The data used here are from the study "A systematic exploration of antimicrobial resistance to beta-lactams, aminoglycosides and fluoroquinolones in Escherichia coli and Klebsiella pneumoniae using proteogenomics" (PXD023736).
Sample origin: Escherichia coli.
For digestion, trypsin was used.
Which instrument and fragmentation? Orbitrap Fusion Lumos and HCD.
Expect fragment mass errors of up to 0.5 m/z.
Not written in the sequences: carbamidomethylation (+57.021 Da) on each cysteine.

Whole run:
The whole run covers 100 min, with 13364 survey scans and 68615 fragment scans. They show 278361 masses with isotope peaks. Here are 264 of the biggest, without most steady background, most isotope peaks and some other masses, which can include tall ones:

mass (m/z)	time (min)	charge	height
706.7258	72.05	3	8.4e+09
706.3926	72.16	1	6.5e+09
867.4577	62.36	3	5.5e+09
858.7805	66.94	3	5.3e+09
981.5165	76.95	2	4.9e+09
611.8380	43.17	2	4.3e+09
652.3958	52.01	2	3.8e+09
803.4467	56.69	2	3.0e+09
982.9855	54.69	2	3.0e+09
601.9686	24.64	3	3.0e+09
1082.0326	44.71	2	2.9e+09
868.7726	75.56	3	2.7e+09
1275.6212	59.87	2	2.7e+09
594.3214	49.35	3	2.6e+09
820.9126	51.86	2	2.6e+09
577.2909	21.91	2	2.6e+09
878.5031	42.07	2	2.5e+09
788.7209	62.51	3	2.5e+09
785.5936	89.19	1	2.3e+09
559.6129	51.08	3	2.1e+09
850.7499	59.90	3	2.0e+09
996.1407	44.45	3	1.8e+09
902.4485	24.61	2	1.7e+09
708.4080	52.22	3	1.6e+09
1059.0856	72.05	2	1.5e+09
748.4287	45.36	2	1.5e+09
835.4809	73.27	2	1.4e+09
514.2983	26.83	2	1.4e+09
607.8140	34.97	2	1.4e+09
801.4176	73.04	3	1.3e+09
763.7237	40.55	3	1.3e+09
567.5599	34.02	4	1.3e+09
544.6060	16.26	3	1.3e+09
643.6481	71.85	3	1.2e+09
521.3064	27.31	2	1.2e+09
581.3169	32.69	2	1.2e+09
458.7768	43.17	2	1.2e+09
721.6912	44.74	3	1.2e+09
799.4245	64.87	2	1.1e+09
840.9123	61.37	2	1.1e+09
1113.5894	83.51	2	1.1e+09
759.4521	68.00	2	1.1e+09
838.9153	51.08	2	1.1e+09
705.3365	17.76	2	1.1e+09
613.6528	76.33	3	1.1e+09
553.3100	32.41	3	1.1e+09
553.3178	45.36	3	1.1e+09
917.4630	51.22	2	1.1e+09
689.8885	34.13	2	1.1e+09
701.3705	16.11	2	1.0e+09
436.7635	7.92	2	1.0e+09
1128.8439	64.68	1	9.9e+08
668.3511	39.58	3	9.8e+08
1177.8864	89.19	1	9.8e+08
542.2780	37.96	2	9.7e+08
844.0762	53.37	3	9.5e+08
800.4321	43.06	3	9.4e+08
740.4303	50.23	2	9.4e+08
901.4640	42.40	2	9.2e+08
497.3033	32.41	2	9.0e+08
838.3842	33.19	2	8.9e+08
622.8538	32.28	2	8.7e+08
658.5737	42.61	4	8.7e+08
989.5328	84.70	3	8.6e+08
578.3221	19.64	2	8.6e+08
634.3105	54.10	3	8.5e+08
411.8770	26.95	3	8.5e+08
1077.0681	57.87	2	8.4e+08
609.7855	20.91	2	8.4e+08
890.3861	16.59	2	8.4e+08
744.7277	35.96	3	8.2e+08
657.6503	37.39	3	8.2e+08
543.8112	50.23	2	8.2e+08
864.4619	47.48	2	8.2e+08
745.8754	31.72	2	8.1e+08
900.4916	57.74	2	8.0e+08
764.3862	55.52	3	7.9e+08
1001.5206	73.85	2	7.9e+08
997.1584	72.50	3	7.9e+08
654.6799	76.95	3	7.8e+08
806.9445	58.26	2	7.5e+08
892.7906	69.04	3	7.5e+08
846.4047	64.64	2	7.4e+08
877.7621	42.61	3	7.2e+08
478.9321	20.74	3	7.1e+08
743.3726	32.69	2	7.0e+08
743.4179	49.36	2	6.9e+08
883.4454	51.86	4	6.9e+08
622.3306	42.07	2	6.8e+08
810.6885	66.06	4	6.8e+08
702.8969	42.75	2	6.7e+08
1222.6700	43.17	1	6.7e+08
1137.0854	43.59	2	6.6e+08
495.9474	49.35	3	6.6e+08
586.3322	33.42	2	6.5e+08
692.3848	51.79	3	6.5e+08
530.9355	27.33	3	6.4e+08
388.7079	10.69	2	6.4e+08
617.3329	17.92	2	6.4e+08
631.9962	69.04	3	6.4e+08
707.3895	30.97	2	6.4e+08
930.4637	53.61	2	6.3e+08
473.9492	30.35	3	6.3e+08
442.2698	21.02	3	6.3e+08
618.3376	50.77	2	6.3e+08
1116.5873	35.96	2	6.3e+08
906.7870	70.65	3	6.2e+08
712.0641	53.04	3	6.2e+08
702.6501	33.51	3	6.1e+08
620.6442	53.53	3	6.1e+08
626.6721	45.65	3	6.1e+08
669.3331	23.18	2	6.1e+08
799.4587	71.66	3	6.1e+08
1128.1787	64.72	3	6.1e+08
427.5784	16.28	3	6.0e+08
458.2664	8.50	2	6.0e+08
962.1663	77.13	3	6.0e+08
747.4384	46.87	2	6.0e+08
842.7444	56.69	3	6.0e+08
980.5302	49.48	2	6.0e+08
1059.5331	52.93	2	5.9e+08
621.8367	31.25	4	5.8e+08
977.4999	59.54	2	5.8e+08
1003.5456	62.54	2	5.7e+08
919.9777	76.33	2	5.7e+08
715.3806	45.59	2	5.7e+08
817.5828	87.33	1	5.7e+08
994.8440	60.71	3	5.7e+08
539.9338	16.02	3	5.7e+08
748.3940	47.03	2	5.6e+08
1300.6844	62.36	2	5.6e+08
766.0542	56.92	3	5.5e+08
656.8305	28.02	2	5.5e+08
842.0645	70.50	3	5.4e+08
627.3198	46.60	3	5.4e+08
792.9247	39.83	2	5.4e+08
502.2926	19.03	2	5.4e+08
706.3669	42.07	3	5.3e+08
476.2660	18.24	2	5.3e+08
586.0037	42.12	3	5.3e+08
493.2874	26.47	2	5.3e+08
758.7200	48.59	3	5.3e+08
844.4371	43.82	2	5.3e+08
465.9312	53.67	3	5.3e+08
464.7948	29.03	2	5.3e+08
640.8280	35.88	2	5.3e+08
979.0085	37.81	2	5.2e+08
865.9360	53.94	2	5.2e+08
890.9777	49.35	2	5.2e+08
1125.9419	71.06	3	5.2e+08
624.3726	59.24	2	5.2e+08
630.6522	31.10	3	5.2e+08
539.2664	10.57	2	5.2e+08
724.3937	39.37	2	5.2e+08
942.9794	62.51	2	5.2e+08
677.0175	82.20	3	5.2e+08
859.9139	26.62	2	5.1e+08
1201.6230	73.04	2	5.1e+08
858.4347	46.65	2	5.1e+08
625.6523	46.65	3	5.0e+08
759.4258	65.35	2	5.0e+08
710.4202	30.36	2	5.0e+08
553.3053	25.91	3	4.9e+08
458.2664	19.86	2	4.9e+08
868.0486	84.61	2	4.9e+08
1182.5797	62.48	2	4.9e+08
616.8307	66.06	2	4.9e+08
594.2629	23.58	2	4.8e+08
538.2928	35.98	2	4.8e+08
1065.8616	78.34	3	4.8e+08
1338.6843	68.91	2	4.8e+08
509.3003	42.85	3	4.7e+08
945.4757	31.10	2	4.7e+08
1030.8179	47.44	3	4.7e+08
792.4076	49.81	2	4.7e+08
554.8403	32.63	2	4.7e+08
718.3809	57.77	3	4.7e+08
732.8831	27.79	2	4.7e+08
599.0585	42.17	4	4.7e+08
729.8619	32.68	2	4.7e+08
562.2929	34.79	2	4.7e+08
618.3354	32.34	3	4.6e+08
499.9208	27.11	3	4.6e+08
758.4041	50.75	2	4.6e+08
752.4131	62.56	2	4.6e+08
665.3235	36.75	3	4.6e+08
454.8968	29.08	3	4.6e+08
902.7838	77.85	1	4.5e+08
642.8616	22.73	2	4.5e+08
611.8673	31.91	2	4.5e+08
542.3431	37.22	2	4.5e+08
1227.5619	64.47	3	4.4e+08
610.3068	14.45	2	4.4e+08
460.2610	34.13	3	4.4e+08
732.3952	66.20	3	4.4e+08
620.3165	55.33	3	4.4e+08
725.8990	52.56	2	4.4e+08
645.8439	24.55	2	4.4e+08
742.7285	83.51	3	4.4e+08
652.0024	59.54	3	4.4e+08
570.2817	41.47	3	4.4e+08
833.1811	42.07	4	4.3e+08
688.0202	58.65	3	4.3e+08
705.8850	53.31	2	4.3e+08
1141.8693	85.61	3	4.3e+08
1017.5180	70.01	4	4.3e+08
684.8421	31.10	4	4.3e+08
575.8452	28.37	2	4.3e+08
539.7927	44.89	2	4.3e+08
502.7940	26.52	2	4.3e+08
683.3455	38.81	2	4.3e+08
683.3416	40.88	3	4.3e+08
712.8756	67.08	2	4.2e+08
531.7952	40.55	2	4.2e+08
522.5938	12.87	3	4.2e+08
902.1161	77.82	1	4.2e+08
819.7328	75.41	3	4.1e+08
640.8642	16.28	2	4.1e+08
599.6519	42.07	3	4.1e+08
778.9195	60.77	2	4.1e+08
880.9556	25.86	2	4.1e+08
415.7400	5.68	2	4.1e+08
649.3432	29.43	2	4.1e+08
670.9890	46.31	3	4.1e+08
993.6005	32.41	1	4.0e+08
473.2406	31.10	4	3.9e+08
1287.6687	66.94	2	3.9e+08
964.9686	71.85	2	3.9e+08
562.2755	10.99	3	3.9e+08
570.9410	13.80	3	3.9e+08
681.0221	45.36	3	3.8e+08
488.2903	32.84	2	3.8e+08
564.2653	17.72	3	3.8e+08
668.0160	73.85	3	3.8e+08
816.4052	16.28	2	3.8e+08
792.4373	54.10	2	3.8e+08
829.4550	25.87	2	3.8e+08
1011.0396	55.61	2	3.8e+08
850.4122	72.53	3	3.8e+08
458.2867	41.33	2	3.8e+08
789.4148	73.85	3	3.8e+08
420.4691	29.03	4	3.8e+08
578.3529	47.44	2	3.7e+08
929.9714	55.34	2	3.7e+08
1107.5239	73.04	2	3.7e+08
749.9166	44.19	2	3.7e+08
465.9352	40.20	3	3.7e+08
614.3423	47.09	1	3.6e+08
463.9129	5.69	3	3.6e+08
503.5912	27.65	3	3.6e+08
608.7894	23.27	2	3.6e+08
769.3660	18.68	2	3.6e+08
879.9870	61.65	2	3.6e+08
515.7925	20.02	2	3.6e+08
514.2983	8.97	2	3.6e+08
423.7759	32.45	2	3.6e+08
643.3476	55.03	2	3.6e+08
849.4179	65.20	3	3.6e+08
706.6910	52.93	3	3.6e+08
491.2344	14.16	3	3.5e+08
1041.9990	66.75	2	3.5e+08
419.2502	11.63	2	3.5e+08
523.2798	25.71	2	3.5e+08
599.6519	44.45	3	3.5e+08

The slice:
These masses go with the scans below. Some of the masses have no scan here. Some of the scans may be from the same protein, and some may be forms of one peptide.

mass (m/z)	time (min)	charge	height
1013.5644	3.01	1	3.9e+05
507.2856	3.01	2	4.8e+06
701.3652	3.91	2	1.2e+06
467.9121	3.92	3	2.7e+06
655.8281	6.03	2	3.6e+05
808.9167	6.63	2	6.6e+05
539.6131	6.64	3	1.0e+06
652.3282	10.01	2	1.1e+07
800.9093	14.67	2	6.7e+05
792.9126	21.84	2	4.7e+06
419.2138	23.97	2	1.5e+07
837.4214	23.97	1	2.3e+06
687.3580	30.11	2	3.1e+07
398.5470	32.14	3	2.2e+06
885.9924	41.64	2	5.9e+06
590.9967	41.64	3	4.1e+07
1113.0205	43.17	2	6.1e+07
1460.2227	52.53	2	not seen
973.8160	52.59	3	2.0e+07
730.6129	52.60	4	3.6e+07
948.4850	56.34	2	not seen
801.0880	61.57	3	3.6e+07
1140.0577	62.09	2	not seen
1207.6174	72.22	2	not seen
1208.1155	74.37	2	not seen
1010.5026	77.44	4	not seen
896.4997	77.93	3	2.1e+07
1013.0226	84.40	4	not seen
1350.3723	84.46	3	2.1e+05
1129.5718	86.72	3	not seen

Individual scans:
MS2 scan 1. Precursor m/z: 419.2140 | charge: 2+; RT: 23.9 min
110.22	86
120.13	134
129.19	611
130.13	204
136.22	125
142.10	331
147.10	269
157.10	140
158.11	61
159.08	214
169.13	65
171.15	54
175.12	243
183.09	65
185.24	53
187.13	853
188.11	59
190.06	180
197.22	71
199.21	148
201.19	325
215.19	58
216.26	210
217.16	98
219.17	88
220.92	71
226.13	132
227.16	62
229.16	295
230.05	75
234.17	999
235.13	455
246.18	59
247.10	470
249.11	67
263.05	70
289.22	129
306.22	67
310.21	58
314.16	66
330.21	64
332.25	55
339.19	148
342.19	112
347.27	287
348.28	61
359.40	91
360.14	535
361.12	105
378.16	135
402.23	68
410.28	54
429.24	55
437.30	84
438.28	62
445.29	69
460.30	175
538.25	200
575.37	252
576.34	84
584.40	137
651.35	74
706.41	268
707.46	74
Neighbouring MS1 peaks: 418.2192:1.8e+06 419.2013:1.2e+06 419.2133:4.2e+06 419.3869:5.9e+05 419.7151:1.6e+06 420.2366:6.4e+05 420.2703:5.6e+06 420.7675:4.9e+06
Sequences that fit:
#1 MMDLISK (prob. 99%)
Protein: PTS system mannose-specific EIIAB component (manX, P69799)
Fragment matches:
ion	m/z
y1-H2O	129.19
y1	147.10
y2	234.17
b2	263.05
y3-NH3	330.21
y3	347.27
b3-H2O	360.14
b3-H2O+i	361.12
b3	378.16
p-H2O(2+)	410.28
y4	460.30
y5	575.37
y5+i	576.34
y6	706.41
y6+i	707.46

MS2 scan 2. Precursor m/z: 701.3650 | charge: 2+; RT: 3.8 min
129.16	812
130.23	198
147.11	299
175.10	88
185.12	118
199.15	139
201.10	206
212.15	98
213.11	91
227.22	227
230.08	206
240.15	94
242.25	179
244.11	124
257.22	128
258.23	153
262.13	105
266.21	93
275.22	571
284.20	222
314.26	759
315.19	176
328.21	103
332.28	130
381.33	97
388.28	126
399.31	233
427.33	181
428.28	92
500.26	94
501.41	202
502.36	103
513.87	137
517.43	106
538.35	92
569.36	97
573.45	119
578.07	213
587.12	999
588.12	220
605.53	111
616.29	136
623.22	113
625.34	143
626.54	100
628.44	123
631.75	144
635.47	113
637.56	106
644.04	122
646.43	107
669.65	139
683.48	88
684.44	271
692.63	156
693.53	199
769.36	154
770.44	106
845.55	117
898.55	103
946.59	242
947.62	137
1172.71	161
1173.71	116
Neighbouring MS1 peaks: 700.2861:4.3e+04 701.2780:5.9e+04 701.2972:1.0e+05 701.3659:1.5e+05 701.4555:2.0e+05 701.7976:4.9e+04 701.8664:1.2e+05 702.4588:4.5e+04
Sequences that fit:
#1 DNPETAKEIEKK (prob. 99%)
Protein: Protein RecA (recA, P0A7G8)
Fragment matches:
ion	m/z
y1-H2O	129.16
y1	147.11
b2-H2O	212.15
b2	230.08
y2-H2O	257.22
y2-NH3	258.23
y2	275.22
y4	517.43
y9(2+)	538.35
y10(2+)	587.12
y11(2+)	644.04
y5	646.43
p-H2O(2+)	692.63
y7	845.55
y8	946.59
y8+i	947.62
y10	1172.71
y10+i	1173.71

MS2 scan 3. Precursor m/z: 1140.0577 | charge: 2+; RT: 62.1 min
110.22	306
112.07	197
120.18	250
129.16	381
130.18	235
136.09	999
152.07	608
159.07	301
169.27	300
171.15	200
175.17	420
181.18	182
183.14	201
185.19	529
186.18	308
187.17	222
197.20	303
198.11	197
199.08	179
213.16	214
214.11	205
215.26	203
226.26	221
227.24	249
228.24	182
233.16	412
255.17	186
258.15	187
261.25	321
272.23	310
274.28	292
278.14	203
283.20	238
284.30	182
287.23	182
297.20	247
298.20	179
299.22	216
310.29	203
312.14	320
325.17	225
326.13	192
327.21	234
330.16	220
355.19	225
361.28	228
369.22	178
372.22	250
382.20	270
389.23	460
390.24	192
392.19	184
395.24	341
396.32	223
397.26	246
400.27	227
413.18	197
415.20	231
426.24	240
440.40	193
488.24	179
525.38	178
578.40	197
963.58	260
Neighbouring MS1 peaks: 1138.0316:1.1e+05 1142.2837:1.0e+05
Sequences that fit:
#1 TGIGAITLIDMDDVCVTNTNR (prob. 90%)
Protein: tRNA threonylcarbamoyladenosine dehydratase (tcdA, Q46927)
Fragment matches:
ion	m/z
b2	159.07
y1	175.17
b3	272.23
a5 or y3-H2O	372.22
b5-H2O	382.20
b5	400.27
y8	963.58

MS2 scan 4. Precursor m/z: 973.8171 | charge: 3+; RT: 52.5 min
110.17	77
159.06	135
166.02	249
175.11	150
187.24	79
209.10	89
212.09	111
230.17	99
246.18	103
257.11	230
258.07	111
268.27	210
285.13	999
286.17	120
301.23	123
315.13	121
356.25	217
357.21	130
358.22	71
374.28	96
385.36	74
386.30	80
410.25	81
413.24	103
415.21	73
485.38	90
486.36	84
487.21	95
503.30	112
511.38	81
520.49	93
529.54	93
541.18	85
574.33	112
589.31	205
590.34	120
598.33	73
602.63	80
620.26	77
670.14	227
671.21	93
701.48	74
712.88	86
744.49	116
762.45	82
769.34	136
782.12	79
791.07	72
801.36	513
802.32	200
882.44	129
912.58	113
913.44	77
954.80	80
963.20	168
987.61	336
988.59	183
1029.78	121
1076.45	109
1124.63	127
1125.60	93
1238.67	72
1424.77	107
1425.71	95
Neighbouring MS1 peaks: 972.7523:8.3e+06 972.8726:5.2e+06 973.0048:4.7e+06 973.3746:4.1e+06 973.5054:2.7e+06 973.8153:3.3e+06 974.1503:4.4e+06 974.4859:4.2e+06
Sequences that fit:
#1 FHAGQEVLLTGWGVGENHWGGLAEQAR (prob. 99%)
Protein: Probable acrylyl-CoA reductase AcuI (acuI, P26646)
Fragment matches:
ion	m/z
imm(H)	110.17
imm(W)	159.06
y1	175.11
y2	246.18
a2	257.11
b2	285.13
b3 or y3-H2O	356.25
y3	374.28
b4	413.24
y4	503.30
b5	541.18
y5	574.33
y11(2+)	620.26
y13(2+)	712.88
y7	744.49
y14(2+)	762.45
b7	769.34
y15-H2O(2+)	782.12
y15(2+)	791.07
y8	801.36
y8+i	802.32
b8	882.44
y17(2+)	912.58
y18(2+)	963.20
y9	987.61
y9+i	988.59
y20(2+)	1076.45
y10	1124.63
y11	1238.67
y13	1424.77
y13+i	1425.71

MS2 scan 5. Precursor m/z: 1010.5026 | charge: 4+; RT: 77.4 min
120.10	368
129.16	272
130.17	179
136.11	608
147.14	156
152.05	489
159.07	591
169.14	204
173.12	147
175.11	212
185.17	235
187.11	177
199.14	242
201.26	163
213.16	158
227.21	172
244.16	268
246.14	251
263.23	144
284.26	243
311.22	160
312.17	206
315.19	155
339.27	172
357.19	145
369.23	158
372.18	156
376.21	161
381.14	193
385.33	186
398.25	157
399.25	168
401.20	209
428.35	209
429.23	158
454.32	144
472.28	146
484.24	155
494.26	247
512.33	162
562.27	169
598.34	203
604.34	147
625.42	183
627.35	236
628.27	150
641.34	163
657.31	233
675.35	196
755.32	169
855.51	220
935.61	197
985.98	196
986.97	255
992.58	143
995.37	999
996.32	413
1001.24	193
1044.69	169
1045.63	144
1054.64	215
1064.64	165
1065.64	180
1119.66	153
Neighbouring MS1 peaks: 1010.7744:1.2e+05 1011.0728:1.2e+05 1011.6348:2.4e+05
Sequences that fit:
#1 TAEM[Oxidation]LLGEQENVGWIDFVPGENAETLIEKYNAQLAK picked at isotope +2 (prob. 40%)
#2 TAEM[Oxidation]LLGEQEN[Deamidated]VGWIDFVPGENAETLIEKYNAQLAK picked at isotope +1 (prob. 10%)
#3 TAEM[Oxidation]LLGEQENVGWIDFVPGEN[Deamidated]AETLIEKYNAQLAK picked at isotope +1 (prob. 5%)
A deamidated peptide is hard to tell from a heavier isotope of the unmodified one.
Protein: PTS system mannose-specific EIIAB component (manX, P69799), if the peptide is right
Fragment matches, taking the likeliest candidate:
ion	m/z
imm(F)	120.10
y1-H2O	129.16
imm(Y)	136.11
y1	147.14
imm(W)	159.07
b2	173.12
y5-H2O	512.33
b5	562.27
y6-NH3	627.35
b6-H2O	657.31
b6	675.35
y8	935.61
y18(2+)	995.37
y19(2+)	1044.69
y9	1064.64

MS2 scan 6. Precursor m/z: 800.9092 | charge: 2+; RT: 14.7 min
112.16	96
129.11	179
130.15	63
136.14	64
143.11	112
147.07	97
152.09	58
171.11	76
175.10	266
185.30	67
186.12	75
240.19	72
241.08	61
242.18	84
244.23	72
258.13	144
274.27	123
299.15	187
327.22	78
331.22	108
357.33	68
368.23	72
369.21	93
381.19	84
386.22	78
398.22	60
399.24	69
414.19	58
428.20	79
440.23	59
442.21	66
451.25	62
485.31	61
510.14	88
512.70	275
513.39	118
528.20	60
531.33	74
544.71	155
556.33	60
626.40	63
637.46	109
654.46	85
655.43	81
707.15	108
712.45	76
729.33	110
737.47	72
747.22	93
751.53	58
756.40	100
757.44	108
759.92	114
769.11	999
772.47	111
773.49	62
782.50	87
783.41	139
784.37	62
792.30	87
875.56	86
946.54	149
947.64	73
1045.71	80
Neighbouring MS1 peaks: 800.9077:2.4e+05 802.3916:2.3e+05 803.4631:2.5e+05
Sequences that fit:
#1 LQGVDSVM[Oxidation]TPPERR (prob. 98%)
Protein: Probable acrylyl-CoA reductase AcuI (acuI, P26646)
Fragment matches:
ion	m/z
y1	175.10
b2	242.18
b3	299.15
y2	331.22
b4-NH3	381.19
b4	398.22
y3-H2O	442.21
a5	485.31
b5	513.39
y9(2+)	544.71
y5	654.46
y6-H2O	737.47

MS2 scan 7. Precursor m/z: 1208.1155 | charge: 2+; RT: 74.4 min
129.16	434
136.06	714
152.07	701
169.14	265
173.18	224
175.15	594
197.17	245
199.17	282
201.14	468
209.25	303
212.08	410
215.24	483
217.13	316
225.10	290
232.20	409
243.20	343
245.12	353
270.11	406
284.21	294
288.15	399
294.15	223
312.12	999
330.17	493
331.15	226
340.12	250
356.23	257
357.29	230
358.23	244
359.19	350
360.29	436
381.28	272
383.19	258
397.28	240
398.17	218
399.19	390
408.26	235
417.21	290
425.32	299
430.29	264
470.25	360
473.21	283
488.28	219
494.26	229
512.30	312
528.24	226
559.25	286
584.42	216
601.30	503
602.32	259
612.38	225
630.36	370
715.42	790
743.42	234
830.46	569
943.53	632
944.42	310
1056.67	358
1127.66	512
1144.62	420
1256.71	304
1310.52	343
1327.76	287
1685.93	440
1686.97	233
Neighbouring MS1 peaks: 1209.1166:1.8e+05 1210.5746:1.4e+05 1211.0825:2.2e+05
Sequences that fit:
#1 EISLSEAPNFAEAIIN[Deamidated]NQIQGR (prob. 75%)
#2 EISLSEAPNFAEAIINN[Deamidated]QIQGR (prob. 20%)
These differ only in where the modification sits.
Protein: Probable acrylyl-CoA reductase AcuI (acuI, P26646)
Fragment matches, taking the likeliest candidate:
ion	m/z
y1	175.15
a2	215.24
b2-H2O	225.10
y2	232.20
b2	243.20
b3-H2O	312.12
b3	330.17
y3	360.29
b4-H2O	425.32
y4	473.21
b5-H2O	512.30
y5-NH3	584.42
y5	601.30
y5+i	602.32
y6	715.42
y7	830.46
y8	943.53
y8+i	944.42
y9	1056.67
y10	1127.66
y11	1256.71
y12	1327.76
y15	1685.93
y15+i	1686.97

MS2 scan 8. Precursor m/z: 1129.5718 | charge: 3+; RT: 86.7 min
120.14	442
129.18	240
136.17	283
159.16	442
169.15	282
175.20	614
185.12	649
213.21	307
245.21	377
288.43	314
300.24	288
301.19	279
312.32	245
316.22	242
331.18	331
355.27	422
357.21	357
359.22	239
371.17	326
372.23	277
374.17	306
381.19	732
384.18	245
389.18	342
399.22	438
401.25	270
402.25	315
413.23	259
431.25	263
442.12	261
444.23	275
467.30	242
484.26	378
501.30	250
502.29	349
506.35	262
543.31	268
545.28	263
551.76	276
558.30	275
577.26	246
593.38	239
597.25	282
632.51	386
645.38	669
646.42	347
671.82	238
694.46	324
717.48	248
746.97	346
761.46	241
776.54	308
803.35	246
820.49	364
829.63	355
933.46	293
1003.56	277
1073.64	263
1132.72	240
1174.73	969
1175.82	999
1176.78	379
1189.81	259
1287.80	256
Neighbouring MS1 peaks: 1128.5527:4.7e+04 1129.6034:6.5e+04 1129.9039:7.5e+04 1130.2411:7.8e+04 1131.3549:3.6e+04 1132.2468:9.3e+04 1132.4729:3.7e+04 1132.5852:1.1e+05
Sequences that fit:
#1 VLAQMNYGGCVAACGLAGGFTLPTTVMPFILR picked at isotope +1 (prob. 90%)
Protein: Probable acrylyl-CoA reductase AcuI (acuI, P26646)
Fragment matches:
ion	m/z
imm(F)	120.14
imm(Y)	136.17
y1	175.20
a2	185.12
b2	213.21
y2	288.43
y3-NH3 or a4	384.18
y3	401.25
b5	543.31
y5	645.38
y5+i	646.42
y6	776.54
b7-NH3	803.35
b7	820.49
y10	1174.73
y11	1287.80

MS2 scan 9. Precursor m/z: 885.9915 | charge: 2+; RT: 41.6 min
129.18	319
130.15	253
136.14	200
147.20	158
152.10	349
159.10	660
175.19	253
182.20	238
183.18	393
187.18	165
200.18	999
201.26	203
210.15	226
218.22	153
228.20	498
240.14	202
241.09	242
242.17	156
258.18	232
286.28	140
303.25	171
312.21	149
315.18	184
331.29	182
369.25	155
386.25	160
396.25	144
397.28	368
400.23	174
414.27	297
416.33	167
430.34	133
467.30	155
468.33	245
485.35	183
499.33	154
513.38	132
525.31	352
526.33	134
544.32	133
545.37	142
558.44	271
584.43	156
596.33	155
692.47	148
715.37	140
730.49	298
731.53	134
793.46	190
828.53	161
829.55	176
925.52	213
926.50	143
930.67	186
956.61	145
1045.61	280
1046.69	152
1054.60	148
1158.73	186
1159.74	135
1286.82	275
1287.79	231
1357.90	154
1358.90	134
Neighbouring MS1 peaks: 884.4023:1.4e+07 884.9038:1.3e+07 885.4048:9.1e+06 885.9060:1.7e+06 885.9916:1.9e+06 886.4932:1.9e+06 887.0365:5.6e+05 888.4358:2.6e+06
Sequences that fit:
#1 QVWAGAIDTVGDKVLAK (prob. 99%)
Protein: Probable acrylyl-CoA reductase AcuI (acuI, P26646)
Fragment matches:
ion	m/z
y1-H2O	129.18
y1	147.20
imm(W)	159.10
a2	200.18
b2-H2O	210.15
y2	218.22
b2	228.20
y3	331.29
a3	386.25
b3-H2O	396.25
b3-NH3	397.28
b3	414.27
y4	430.34
b4-H2O	467.30
b4-NH3	468.33
b4	485.35
b5-NH3	525.31
b5-NH3+i	526.33
y5	558.44
b6-NH3	596.33
y7	730.49
y7+i	731.53
y8	829.55
b9-NH3	925.52
b9-NH3+i	926.50
y9	930.67
y10	1045.61
y10+i	1046.69
y11	1158.73
y11+i	1159.74
y13	1286.82
y13+i	1287.79
y14	1357.90
y14+i	1358.90

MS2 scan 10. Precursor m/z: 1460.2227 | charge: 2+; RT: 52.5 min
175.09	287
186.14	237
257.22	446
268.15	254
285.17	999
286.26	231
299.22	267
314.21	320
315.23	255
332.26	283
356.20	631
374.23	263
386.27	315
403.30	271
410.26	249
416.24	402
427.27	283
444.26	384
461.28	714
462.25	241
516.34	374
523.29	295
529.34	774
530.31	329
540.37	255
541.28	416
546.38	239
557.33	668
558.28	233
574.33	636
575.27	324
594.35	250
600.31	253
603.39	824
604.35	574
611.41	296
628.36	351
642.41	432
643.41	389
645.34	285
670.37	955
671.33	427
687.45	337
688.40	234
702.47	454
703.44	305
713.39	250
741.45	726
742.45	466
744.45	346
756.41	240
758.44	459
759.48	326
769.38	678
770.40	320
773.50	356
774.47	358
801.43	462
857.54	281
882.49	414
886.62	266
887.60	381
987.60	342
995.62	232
The same neutral mass as scan 4, in a different charge state and at about the same time. Recurring here: scan 4's b7, b8, y1, y3, y5, y7, y8 and y9.
Sequences that fit:
#1 FHAGQEVLLTGWGVGENHWGGLAEQAR (prob. 99%)
Protein: Probable acrylyl-CoA reductase AcuI (acuI, P26646)
Fragment matches:
ion	m/z
y1	175.09
a2	257.22
b2-NH3	268.15
b2	285.17
b3	356.20
y3	374.23
b5-H2O	523.29
b5	541.28
y5	574.33
y5+i	575.27
b6	670.37
b6+i	671.33
y6	687.45
y7	744.45
b7	769.38
b7+i	770.40
y8	801.43
b8	882.49
y9	987.60
b9	995.62

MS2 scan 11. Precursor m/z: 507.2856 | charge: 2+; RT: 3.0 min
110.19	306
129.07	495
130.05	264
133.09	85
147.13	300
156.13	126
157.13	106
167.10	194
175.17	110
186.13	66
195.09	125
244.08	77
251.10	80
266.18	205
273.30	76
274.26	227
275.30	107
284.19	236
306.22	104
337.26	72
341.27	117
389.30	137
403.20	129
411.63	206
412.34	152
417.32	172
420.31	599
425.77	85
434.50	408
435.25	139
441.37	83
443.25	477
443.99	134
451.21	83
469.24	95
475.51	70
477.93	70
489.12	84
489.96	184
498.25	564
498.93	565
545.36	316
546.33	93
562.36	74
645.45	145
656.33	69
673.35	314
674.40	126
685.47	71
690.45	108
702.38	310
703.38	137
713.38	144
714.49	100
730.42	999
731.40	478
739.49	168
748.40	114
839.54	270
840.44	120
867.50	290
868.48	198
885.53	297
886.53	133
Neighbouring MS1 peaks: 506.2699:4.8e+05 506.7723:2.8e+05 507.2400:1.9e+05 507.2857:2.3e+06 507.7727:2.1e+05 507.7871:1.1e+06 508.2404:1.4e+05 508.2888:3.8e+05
Sequences that fit:
#1 RFIQQGHK (prob. 99%)
Protein: NADP-dependent 3-hydroxy acid dehydrogenase YdfG (ydfG, P39831)
Fragment matches:
ion	m/z
imm(H)	110.19
a1 or y1-H2O	129.07
y1	147.13
y2-H2O	266.18
b4(2+)	273.30
y2	284.19
b5(2+)	337.26
y3	341.27
a3	389.30
b3	417.32
b7(2+)	434.50
y4	469.24
p-H2O(2+)	498.25
b4	545.36
b4+i	546.33
a5	645.45
b5-NH3	656.33
b5	673.35
b5+i	674.40
b6-NH3	713.38
b6	730.42
b6+i	731.40
b7	867.50
b7+i	868.48

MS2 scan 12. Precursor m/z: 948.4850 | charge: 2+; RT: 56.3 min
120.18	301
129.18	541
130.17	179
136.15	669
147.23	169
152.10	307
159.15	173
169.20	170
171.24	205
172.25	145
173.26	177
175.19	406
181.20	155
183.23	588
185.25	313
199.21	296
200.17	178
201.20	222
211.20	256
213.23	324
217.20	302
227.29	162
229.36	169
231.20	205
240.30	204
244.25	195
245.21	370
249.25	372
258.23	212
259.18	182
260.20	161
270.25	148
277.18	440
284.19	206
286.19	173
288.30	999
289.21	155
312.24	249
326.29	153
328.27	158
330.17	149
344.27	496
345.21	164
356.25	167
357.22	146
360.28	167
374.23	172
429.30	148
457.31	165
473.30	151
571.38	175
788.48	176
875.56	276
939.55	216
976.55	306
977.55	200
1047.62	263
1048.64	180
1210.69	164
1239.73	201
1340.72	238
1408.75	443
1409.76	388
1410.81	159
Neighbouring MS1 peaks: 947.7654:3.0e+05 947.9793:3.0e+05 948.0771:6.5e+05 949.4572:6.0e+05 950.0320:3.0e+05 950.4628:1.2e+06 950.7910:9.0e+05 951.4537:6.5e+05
Sequences that fit:
#1 EFPLPTYATSGSAGLDLR picked at isotope +1 (prob. 90%)
Protein: Deoxyuridine 5'-triphosphate nucleotidohydrolase (dut, P64007)
Fragment matches:
ion	m/z
imm(F)	120.18
imm(Y)	136.15
y1	175.19
a2	249.25
y2-H2O	270.25
b2	277.18
y2	288.30
b3-H2O	356.25
b3	374.23
y8	788.48
y9	875.56
y10	976.55
y10+i	977.55
y11	1047.62
y11+i	1048.64
y12	1210.69
y14	1408.75
y14+i	1409.76

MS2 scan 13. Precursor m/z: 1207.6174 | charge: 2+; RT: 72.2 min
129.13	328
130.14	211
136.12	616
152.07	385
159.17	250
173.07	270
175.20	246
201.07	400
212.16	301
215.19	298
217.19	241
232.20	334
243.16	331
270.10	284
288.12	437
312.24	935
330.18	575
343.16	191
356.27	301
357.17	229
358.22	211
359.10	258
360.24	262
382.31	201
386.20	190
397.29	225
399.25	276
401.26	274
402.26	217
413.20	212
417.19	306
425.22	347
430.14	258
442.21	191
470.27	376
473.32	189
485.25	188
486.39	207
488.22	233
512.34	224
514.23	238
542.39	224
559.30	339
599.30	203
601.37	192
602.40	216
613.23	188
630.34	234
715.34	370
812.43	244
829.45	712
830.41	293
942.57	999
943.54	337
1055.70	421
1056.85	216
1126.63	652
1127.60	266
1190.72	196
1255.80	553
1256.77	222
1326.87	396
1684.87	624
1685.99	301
Sequences that fit:
#1 EISLSEAPNFAEAIINNQIQGR (prob. 99%)
Protein: Probable acrylyl-CoA reductase AcuI (acuI, P26646)
Fragment matches:
ion	m/z
y1	175.20
a2 or y2-NH3	215.19
y2	232.20
b2	243.16
b3-H2O	312.24
b3	330.18
y3-NH3	343.16
y3	360.24
b4-H2O	425.22
y4	473.32
b5-H2O	512.34
y5	601.37
y6	715.34
y7-NH3	812.43
y7	829.45
y7+i	830.41
y8	942.57
y8+i	943.54
y9	1055.70
y9+i	1056.85
y10	1126.63
y10+i	1127.60
y11	1255.80
y11+i	1256.77
y12	1326.87
y15	1684.87
y15+i	1685.99

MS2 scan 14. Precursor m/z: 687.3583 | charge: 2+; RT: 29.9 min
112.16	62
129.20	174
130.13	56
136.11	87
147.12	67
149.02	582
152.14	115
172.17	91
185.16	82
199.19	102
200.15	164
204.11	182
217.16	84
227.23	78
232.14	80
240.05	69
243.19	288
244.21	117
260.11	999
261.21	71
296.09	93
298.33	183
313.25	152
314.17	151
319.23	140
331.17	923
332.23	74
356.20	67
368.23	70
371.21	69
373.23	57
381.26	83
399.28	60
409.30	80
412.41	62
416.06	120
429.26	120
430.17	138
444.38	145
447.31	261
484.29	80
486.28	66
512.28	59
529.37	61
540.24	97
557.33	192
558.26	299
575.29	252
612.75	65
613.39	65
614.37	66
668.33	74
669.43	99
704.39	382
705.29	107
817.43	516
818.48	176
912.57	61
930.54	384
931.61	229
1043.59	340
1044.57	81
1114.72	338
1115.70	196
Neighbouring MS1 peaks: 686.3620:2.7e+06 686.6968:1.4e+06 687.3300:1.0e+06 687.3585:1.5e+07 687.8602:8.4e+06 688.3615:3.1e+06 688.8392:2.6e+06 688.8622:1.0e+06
Sequences that fit:
#1 MQALLLEQQDGK (prob. 99%)
Protein: Probable acrylyl-CoA reductase AcuI (acuI, P26646)
Fragment matches:
ion	m/z
y1-H2O	129.20
y1	147.12
y2	204.11
a2	232.14
b2-NH3	243.19
b2	260.11
b3-H2O	313.25
y3	319.23
b3	331.17
y7(2+)	409.30
y4-H2O	429.26
y4-NH3	430.17
b4	444.38
y4	447.31
a5	529.37
b5-NH3	540.24
b5	557.33
y5-NH3	558.26
y5	575.29
y6	704.39
y6+i	705.29
y7	817.43
y7+i	818.48
y8-H2O	912.57
y8	930.54
y8+i	931.61
y9	1043.59
y9+i	1044.57
y10	1114.72
y10+i	1115.70

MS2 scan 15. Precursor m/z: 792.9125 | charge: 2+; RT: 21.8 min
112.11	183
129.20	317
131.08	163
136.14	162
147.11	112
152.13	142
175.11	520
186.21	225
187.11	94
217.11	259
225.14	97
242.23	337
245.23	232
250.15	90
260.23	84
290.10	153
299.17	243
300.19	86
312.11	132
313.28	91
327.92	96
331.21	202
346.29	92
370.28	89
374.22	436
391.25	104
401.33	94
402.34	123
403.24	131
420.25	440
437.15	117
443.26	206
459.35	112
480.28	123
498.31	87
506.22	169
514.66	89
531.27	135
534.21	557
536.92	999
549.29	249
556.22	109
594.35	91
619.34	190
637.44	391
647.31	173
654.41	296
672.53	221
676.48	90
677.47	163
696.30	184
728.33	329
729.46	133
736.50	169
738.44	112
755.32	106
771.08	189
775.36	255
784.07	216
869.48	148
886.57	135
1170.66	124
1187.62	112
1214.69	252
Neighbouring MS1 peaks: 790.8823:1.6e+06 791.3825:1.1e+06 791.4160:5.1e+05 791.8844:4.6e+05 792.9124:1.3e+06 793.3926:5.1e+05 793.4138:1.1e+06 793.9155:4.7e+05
Against scan 6, this peptide measures about 15.99 Da lighter. The peaks in common include that scan's b2, b3, y1, y2 and y5. Shifted by that mass, divided by the ion's charge: that scan's y9(2+) to 536.92.
Sequences that fit:
#1 LQGVDSVMTPPERR (prob. 99%)
Protein: Probable acrylyl-CoA reductase AcuI (acuI, P26646)
Fragment matches:
ion	m/z
y1	175.11
b2-NH3	225.14
b2	242.23
b3	299.17
y2	331.21
a4	370.28
y3-NH3	443.26
y9(2+)	536.92
y10(2+)	594.35
y5	654.41
y12(2+)	672.53
y13(2+)	736.50
y6	755.32
p-H2O(2+)	784.07
y7-NH3	869.48
y7	886.57
y10	1187.62

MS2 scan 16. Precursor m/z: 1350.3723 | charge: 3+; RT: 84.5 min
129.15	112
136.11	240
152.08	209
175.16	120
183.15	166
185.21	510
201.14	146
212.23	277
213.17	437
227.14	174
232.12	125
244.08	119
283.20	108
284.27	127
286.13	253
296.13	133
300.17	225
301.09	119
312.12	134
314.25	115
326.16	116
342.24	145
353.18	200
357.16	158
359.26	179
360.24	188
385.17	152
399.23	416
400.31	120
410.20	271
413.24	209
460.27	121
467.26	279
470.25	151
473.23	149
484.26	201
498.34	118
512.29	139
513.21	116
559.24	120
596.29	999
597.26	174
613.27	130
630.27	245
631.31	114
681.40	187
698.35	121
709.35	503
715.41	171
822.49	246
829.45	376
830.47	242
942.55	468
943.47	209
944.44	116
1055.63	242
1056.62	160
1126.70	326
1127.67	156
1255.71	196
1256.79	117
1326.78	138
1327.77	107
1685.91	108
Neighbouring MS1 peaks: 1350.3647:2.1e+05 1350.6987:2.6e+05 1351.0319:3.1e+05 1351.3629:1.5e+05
Sequences that fit:
#1 LVADLPESFYTQAAKEISLSEAPNFAEAIINNQIQGR picked at isotope +1 (prob. 55%)
#2 LVADLPESFYTQAAKEISLSEAPN[Deamidated]FAEAIINNQIQGR (prob. 30%)
A deamidated peptide is hard to tell from a heavier isotope of the unmodified one.
Protein: Probable acrylyl-CoA reductase AcuI (acuI, P26646)
Fragment matches, taking the likeliest candidate:
ion	m/z
imm(Y)	136.11
y1	175.16
a2	185.21
b2	213.17
y2	232.12
b3	284.27
y3-H2O	342.24
y3	360.24
b4	399.23
b4+i	400.31
y4	473.23
b5	512.29
y6-NH3	698.35
y6	715.41
y7	829.45
y7+i	830.47
y8	942.55
y8+i	943.47
y9	1055.63
y9+i	1056.62
y10	1126.70
y10+i	1127.67
y11	1255.71
y11+i	1256.79
y12	1326.78
y12+i	1327.77

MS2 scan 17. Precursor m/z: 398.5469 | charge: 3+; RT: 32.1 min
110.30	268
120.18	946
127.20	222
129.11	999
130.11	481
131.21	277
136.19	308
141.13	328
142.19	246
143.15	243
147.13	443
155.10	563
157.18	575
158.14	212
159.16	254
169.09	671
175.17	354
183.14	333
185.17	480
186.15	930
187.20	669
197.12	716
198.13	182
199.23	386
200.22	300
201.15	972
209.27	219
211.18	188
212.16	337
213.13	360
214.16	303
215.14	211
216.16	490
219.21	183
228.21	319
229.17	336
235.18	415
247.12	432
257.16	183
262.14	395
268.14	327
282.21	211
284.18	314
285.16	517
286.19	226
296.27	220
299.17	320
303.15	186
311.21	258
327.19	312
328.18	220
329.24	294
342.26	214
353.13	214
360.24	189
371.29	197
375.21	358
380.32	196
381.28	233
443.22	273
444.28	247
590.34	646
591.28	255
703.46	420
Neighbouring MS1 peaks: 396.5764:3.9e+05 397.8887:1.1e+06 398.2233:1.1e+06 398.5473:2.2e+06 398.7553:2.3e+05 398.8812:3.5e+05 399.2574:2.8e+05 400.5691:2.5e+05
Compared with scan 1, this peptide measures about 356.21 Da heavier. Shared peaks include scan 1's y1. Shifted by that mass: that scan's y2 to 590.34 (y5 here), y3 to 703.46 (y6 here).
Sequences that fit:
#1 MMDLISKIDK (prob. 65%)
Protein: PTS system mannose-specific EIIAB component (manX, P69799), if the peptide is right
Fragment matches:
ion	m/z
y1-H2O	129.11
y1	147.13
a2 or y6(3+)	235.18
y2	262.14
y3	375.21
y5	590.34
y5+i	591.28
y6	703.46

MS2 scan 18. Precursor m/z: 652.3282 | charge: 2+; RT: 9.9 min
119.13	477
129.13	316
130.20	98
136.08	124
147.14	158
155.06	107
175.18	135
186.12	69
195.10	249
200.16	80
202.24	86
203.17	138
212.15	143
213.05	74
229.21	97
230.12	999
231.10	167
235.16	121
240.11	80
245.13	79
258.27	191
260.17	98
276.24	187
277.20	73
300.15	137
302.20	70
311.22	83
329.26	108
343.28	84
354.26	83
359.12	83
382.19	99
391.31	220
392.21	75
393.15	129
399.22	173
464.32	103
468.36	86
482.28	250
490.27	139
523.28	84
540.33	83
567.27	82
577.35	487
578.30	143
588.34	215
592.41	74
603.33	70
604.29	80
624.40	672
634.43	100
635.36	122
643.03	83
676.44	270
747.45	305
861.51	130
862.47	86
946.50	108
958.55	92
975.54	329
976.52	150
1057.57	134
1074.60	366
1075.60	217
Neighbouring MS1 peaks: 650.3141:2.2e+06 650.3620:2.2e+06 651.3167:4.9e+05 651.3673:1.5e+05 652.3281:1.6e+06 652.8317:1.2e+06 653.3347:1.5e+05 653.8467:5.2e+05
Sequences that fit:
#1 TQVNNAVSVDEK (prob. 99%)
Protein: PTS system mannose-specific EIIAB component (manX, P69799)
Fragment matches:
ion	m/z
y1-H2O	129.13
y1	147.14
a2	202.24
b2-H2O	212.15
b2	230.12
y2	276.24
b3-H2O	311.22
b3	329.26
y3	391.31
y3+i	392.21
y4	490.27
b5-NH3	540.33
y5	577.35
y5+i	578.30
y6	676.44
y7	747.45
y8	861.51
y8+i	862.47
y9-NH3	958.55
y9	975.54
y9+i	976.52
y10-NH3	1057.57
y10	1074.60
y10+i	1075.60

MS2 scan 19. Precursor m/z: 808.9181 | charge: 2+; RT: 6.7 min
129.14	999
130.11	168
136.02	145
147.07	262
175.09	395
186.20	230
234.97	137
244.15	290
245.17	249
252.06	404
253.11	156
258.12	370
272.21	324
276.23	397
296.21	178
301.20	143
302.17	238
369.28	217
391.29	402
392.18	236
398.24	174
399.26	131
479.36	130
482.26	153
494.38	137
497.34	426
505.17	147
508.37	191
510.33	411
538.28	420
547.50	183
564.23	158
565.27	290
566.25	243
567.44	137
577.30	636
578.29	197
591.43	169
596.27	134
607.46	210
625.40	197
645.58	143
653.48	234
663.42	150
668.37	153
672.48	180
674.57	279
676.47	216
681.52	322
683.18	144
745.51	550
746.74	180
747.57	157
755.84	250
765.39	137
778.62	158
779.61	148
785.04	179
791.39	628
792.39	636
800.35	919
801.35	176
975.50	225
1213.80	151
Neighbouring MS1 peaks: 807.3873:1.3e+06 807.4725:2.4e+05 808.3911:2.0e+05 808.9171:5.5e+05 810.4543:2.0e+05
Against scan 18, this peptide measures about 313.18 Da heavier. Recurring here: scan 18's y1, y2, y3, y5, y6 and y9.
Sequences that fit:
#1 QGKTQVNNAVSVDEK (prob. 99%)
Protein: PTS system mannose-specific EIIAB component (manX, P69799)
Fragment matches:
ion	m/z
y1-H2O	129.14
y1	147.07
b2	186.20
y2	276.23
b3-H2O	296.21
y3	391.29
b4-NH3	398.24
y5	577.30
y5+i	578.29
b6-NH3	625.40
y6	676.47
p-H2O(2+)	800.35
y9	975.50

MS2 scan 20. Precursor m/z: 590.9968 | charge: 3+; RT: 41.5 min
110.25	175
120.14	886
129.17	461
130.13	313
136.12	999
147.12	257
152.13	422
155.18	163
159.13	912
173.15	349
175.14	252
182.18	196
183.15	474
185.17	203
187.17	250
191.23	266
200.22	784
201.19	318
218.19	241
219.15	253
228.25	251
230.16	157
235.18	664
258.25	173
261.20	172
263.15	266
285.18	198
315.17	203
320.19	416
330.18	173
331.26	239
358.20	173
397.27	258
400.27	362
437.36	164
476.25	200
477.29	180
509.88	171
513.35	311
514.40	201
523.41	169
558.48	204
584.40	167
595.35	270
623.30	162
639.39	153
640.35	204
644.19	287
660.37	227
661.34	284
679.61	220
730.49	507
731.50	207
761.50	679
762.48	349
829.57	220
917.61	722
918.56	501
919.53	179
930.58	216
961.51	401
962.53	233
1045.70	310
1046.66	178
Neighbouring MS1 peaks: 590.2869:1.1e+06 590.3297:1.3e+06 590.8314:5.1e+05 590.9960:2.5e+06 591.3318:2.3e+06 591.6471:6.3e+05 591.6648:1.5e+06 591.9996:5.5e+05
The same neutral mass as scan 9, at another charge and at about the same time. The peaks in common include scan 9's y1, y2, y3, y5, y7, y8, y9 and y10.
Sequences that fit:
#1 QVWAGAIDTVGDKVLAK (prob. 99%)
Protein: Probable acrylyl-CoA reductase AcuI (acuI, P26646)
Fragment matches:
ion	m/z
y1-H2O	129.17
y1	147.12
imm(W)	159.13
a2 or y2-H2O	200.22
y2	218.19
b2	228.25
y3	331.26
b3-NH3	397.27
y10(2+)	523.41
y5	558.48
b6-H2O	595.35
y13(2+)	644.19
y14(2+)	679.61
y7	730.49
y7+i	731.50
y8	829.57
y9	930.58
y10	1045.70
y10+i	1046.66

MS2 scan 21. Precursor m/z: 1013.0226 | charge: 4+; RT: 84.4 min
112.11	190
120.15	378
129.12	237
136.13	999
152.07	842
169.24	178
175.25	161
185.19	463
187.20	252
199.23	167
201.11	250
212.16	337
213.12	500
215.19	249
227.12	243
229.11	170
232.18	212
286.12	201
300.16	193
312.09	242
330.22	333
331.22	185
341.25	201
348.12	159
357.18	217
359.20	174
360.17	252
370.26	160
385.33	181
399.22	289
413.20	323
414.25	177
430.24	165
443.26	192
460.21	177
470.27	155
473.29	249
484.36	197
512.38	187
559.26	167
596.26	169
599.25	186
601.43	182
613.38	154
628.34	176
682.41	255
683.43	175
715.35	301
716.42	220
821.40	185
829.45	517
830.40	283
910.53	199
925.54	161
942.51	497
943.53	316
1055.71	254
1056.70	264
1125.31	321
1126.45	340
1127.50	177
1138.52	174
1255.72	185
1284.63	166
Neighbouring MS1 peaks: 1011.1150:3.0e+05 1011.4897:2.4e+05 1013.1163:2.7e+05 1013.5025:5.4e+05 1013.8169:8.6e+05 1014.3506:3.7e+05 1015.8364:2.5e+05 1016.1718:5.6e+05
Sequences that fit:
#1 LVADLPESFYTQAAKEISLSEAPNFAEAIINNQIQGR picked at isotope +1 (prob. 65%)
#2 LVADLPESFYTQAAKEISLSEAPN[Deamidated]FAEAIINNQIQGR (prob. 20%)
A deamidated peptide is hard to tell from a heavier isotope of the unmodified one.
Protein: Probable acrylyl-CoA reductase AcuI (acuI, P26646)
Fragment matches, taking the likeliest candidate:
ion	m/z
imm(F)	120.15
imm(Y)	136.13
y1	175.25
a2	185.19
b2	213.12
y2	232.18
y3	360.17
b4	399.22
b8(2+)	413.20
y4	473.29
b5	512.38
y5	601.43
y11(2+)	628.34
y6	715.35
y7	829.45
y7+i	830.40
y8	942.51
y8+i	943.53
y9	1055.71
y10	1126.45
y10+i	1127.50
y11	1255.72

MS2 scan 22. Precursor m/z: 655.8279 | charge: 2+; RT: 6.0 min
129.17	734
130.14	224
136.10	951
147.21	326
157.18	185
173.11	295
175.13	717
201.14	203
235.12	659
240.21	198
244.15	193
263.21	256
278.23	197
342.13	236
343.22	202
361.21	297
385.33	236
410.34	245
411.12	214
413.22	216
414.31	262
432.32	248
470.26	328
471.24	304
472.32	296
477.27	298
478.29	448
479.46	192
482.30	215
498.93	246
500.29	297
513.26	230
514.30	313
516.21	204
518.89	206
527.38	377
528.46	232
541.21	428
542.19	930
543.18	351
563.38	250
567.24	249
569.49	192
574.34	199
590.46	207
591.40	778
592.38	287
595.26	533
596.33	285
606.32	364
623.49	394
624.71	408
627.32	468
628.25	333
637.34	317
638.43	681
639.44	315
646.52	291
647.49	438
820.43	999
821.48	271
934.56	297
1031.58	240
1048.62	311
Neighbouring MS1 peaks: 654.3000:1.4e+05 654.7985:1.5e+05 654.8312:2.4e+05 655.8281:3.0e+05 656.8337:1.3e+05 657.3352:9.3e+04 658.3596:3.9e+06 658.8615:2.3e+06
Sequences that fit:
#1 VYNNPKYAGER (prob. 99%)
Protein: PTS system mannose-specific EIIAB component (manX, P69799)
Fragment matches:
ion	m/z
imm(Y)	136.10
y1-H2O	157.18
y1	175.13
a2	235.12
b2	263.21
y3	361.21
y4-H2O	414.31
y4	432.32
y5	595.26
y10(2+)	606.32
y7	820.43
y7+i	821.48
y8	934.56
y9-NH3	1031.58
y9	1048.62

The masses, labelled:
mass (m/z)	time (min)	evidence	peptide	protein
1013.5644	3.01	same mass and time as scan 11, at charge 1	RFIQQGHK	ydfG
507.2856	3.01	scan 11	RFIQQGHK	ydfG
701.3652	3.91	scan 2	DNPETAKEIEKK	recA
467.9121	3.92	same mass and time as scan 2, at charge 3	DNPETAKEIEKK	recA
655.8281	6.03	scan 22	VYNNPKYAGER	manX
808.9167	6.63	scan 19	QGKTQVNNAVSVDEK	manX
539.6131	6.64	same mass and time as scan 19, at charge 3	QGKTQVNNAVSVDEK	manX
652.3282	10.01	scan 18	TQVNNAVSVDEK	manX
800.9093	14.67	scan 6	LQGVDSVM[Oxidation]TPPERR	acuI
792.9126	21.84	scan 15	LQGVDSVMTPPERR	acuI
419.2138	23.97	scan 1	MMDLISK	manX
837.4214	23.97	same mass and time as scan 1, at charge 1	MMDLISK	manX
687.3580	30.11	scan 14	MQALLLEQQDGK	acuI
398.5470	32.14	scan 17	MMDLISKIDK (uncertain)	manX, if the peptide is right
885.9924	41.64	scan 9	QVWAGAIDTVGDKVLAK	acuI
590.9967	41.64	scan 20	QVWAGAIDTVGDKVLAK	acuI
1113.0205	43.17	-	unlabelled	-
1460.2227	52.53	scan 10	FHAGQEVLLTGWGVGENHWGGLAEQAR	acuI
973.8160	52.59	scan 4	FHAGQEVLLTGWGVGENHWGGLAEQAR	acuI
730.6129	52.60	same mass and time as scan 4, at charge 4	FHAGQEVLLTGWGVGENHWGGLAEQAR	acuI
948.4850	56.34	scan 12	EFPLPTYATSGSAGLDLR picked at isotope +1	dut
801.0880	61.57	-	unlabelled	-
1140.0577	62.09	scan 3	TGIGAITLIDMDDVCVTNTNR	tcdA
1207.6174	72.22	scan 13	EISLSEAPNFAEAIINNQIQGR	acuI
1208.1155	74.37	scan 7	EISLSEAPNFAEAIIN[Deamidated]NQIQGR (site uncertain)	acuI
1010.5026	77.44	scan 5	TAEM[Oxidation]LLGEQENVGWIDFVPGENAETLIEKYNAQLAK picked at isotope +2 (only a guess)	manX, if the peptide is right
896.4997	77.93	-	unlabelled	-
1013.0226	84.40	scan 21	LVADLPESFYTQAAKEISLSEAPNFAEAIINNQIQGR picked at isotope +1 (uncertain)	acuI
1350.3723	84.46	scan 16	LVADLPESFYTQAAKEISLSEAPNFAEAIINNQIQGR picked at isotope +1 (uncertain)	acuI
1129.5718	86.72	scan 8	VLAQMNYGGCVAACGLAGGFTLPTTVMPFILR picked at isotope +1	acuI

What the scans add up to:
- Scans 1, 18, 19 and 22: 4 peptides of PTS system mannose-specific EIIAB component (manX, P69799). These scans cover residues 229-239, 272-286 and 314-320 of its 323 residues. Scans 5 and 17 may belong here too.
- Scans 4, 6, 7, 8, 9, 10, 13, 14, 15, 16, 20 and 21: 7 peptides of Probable acrylyl-CoA reductase AcuI (acuI, P26646). These scans cover residues 1-12, 77-103, 210-258, 262-275 and 282-318 of its 324 residues.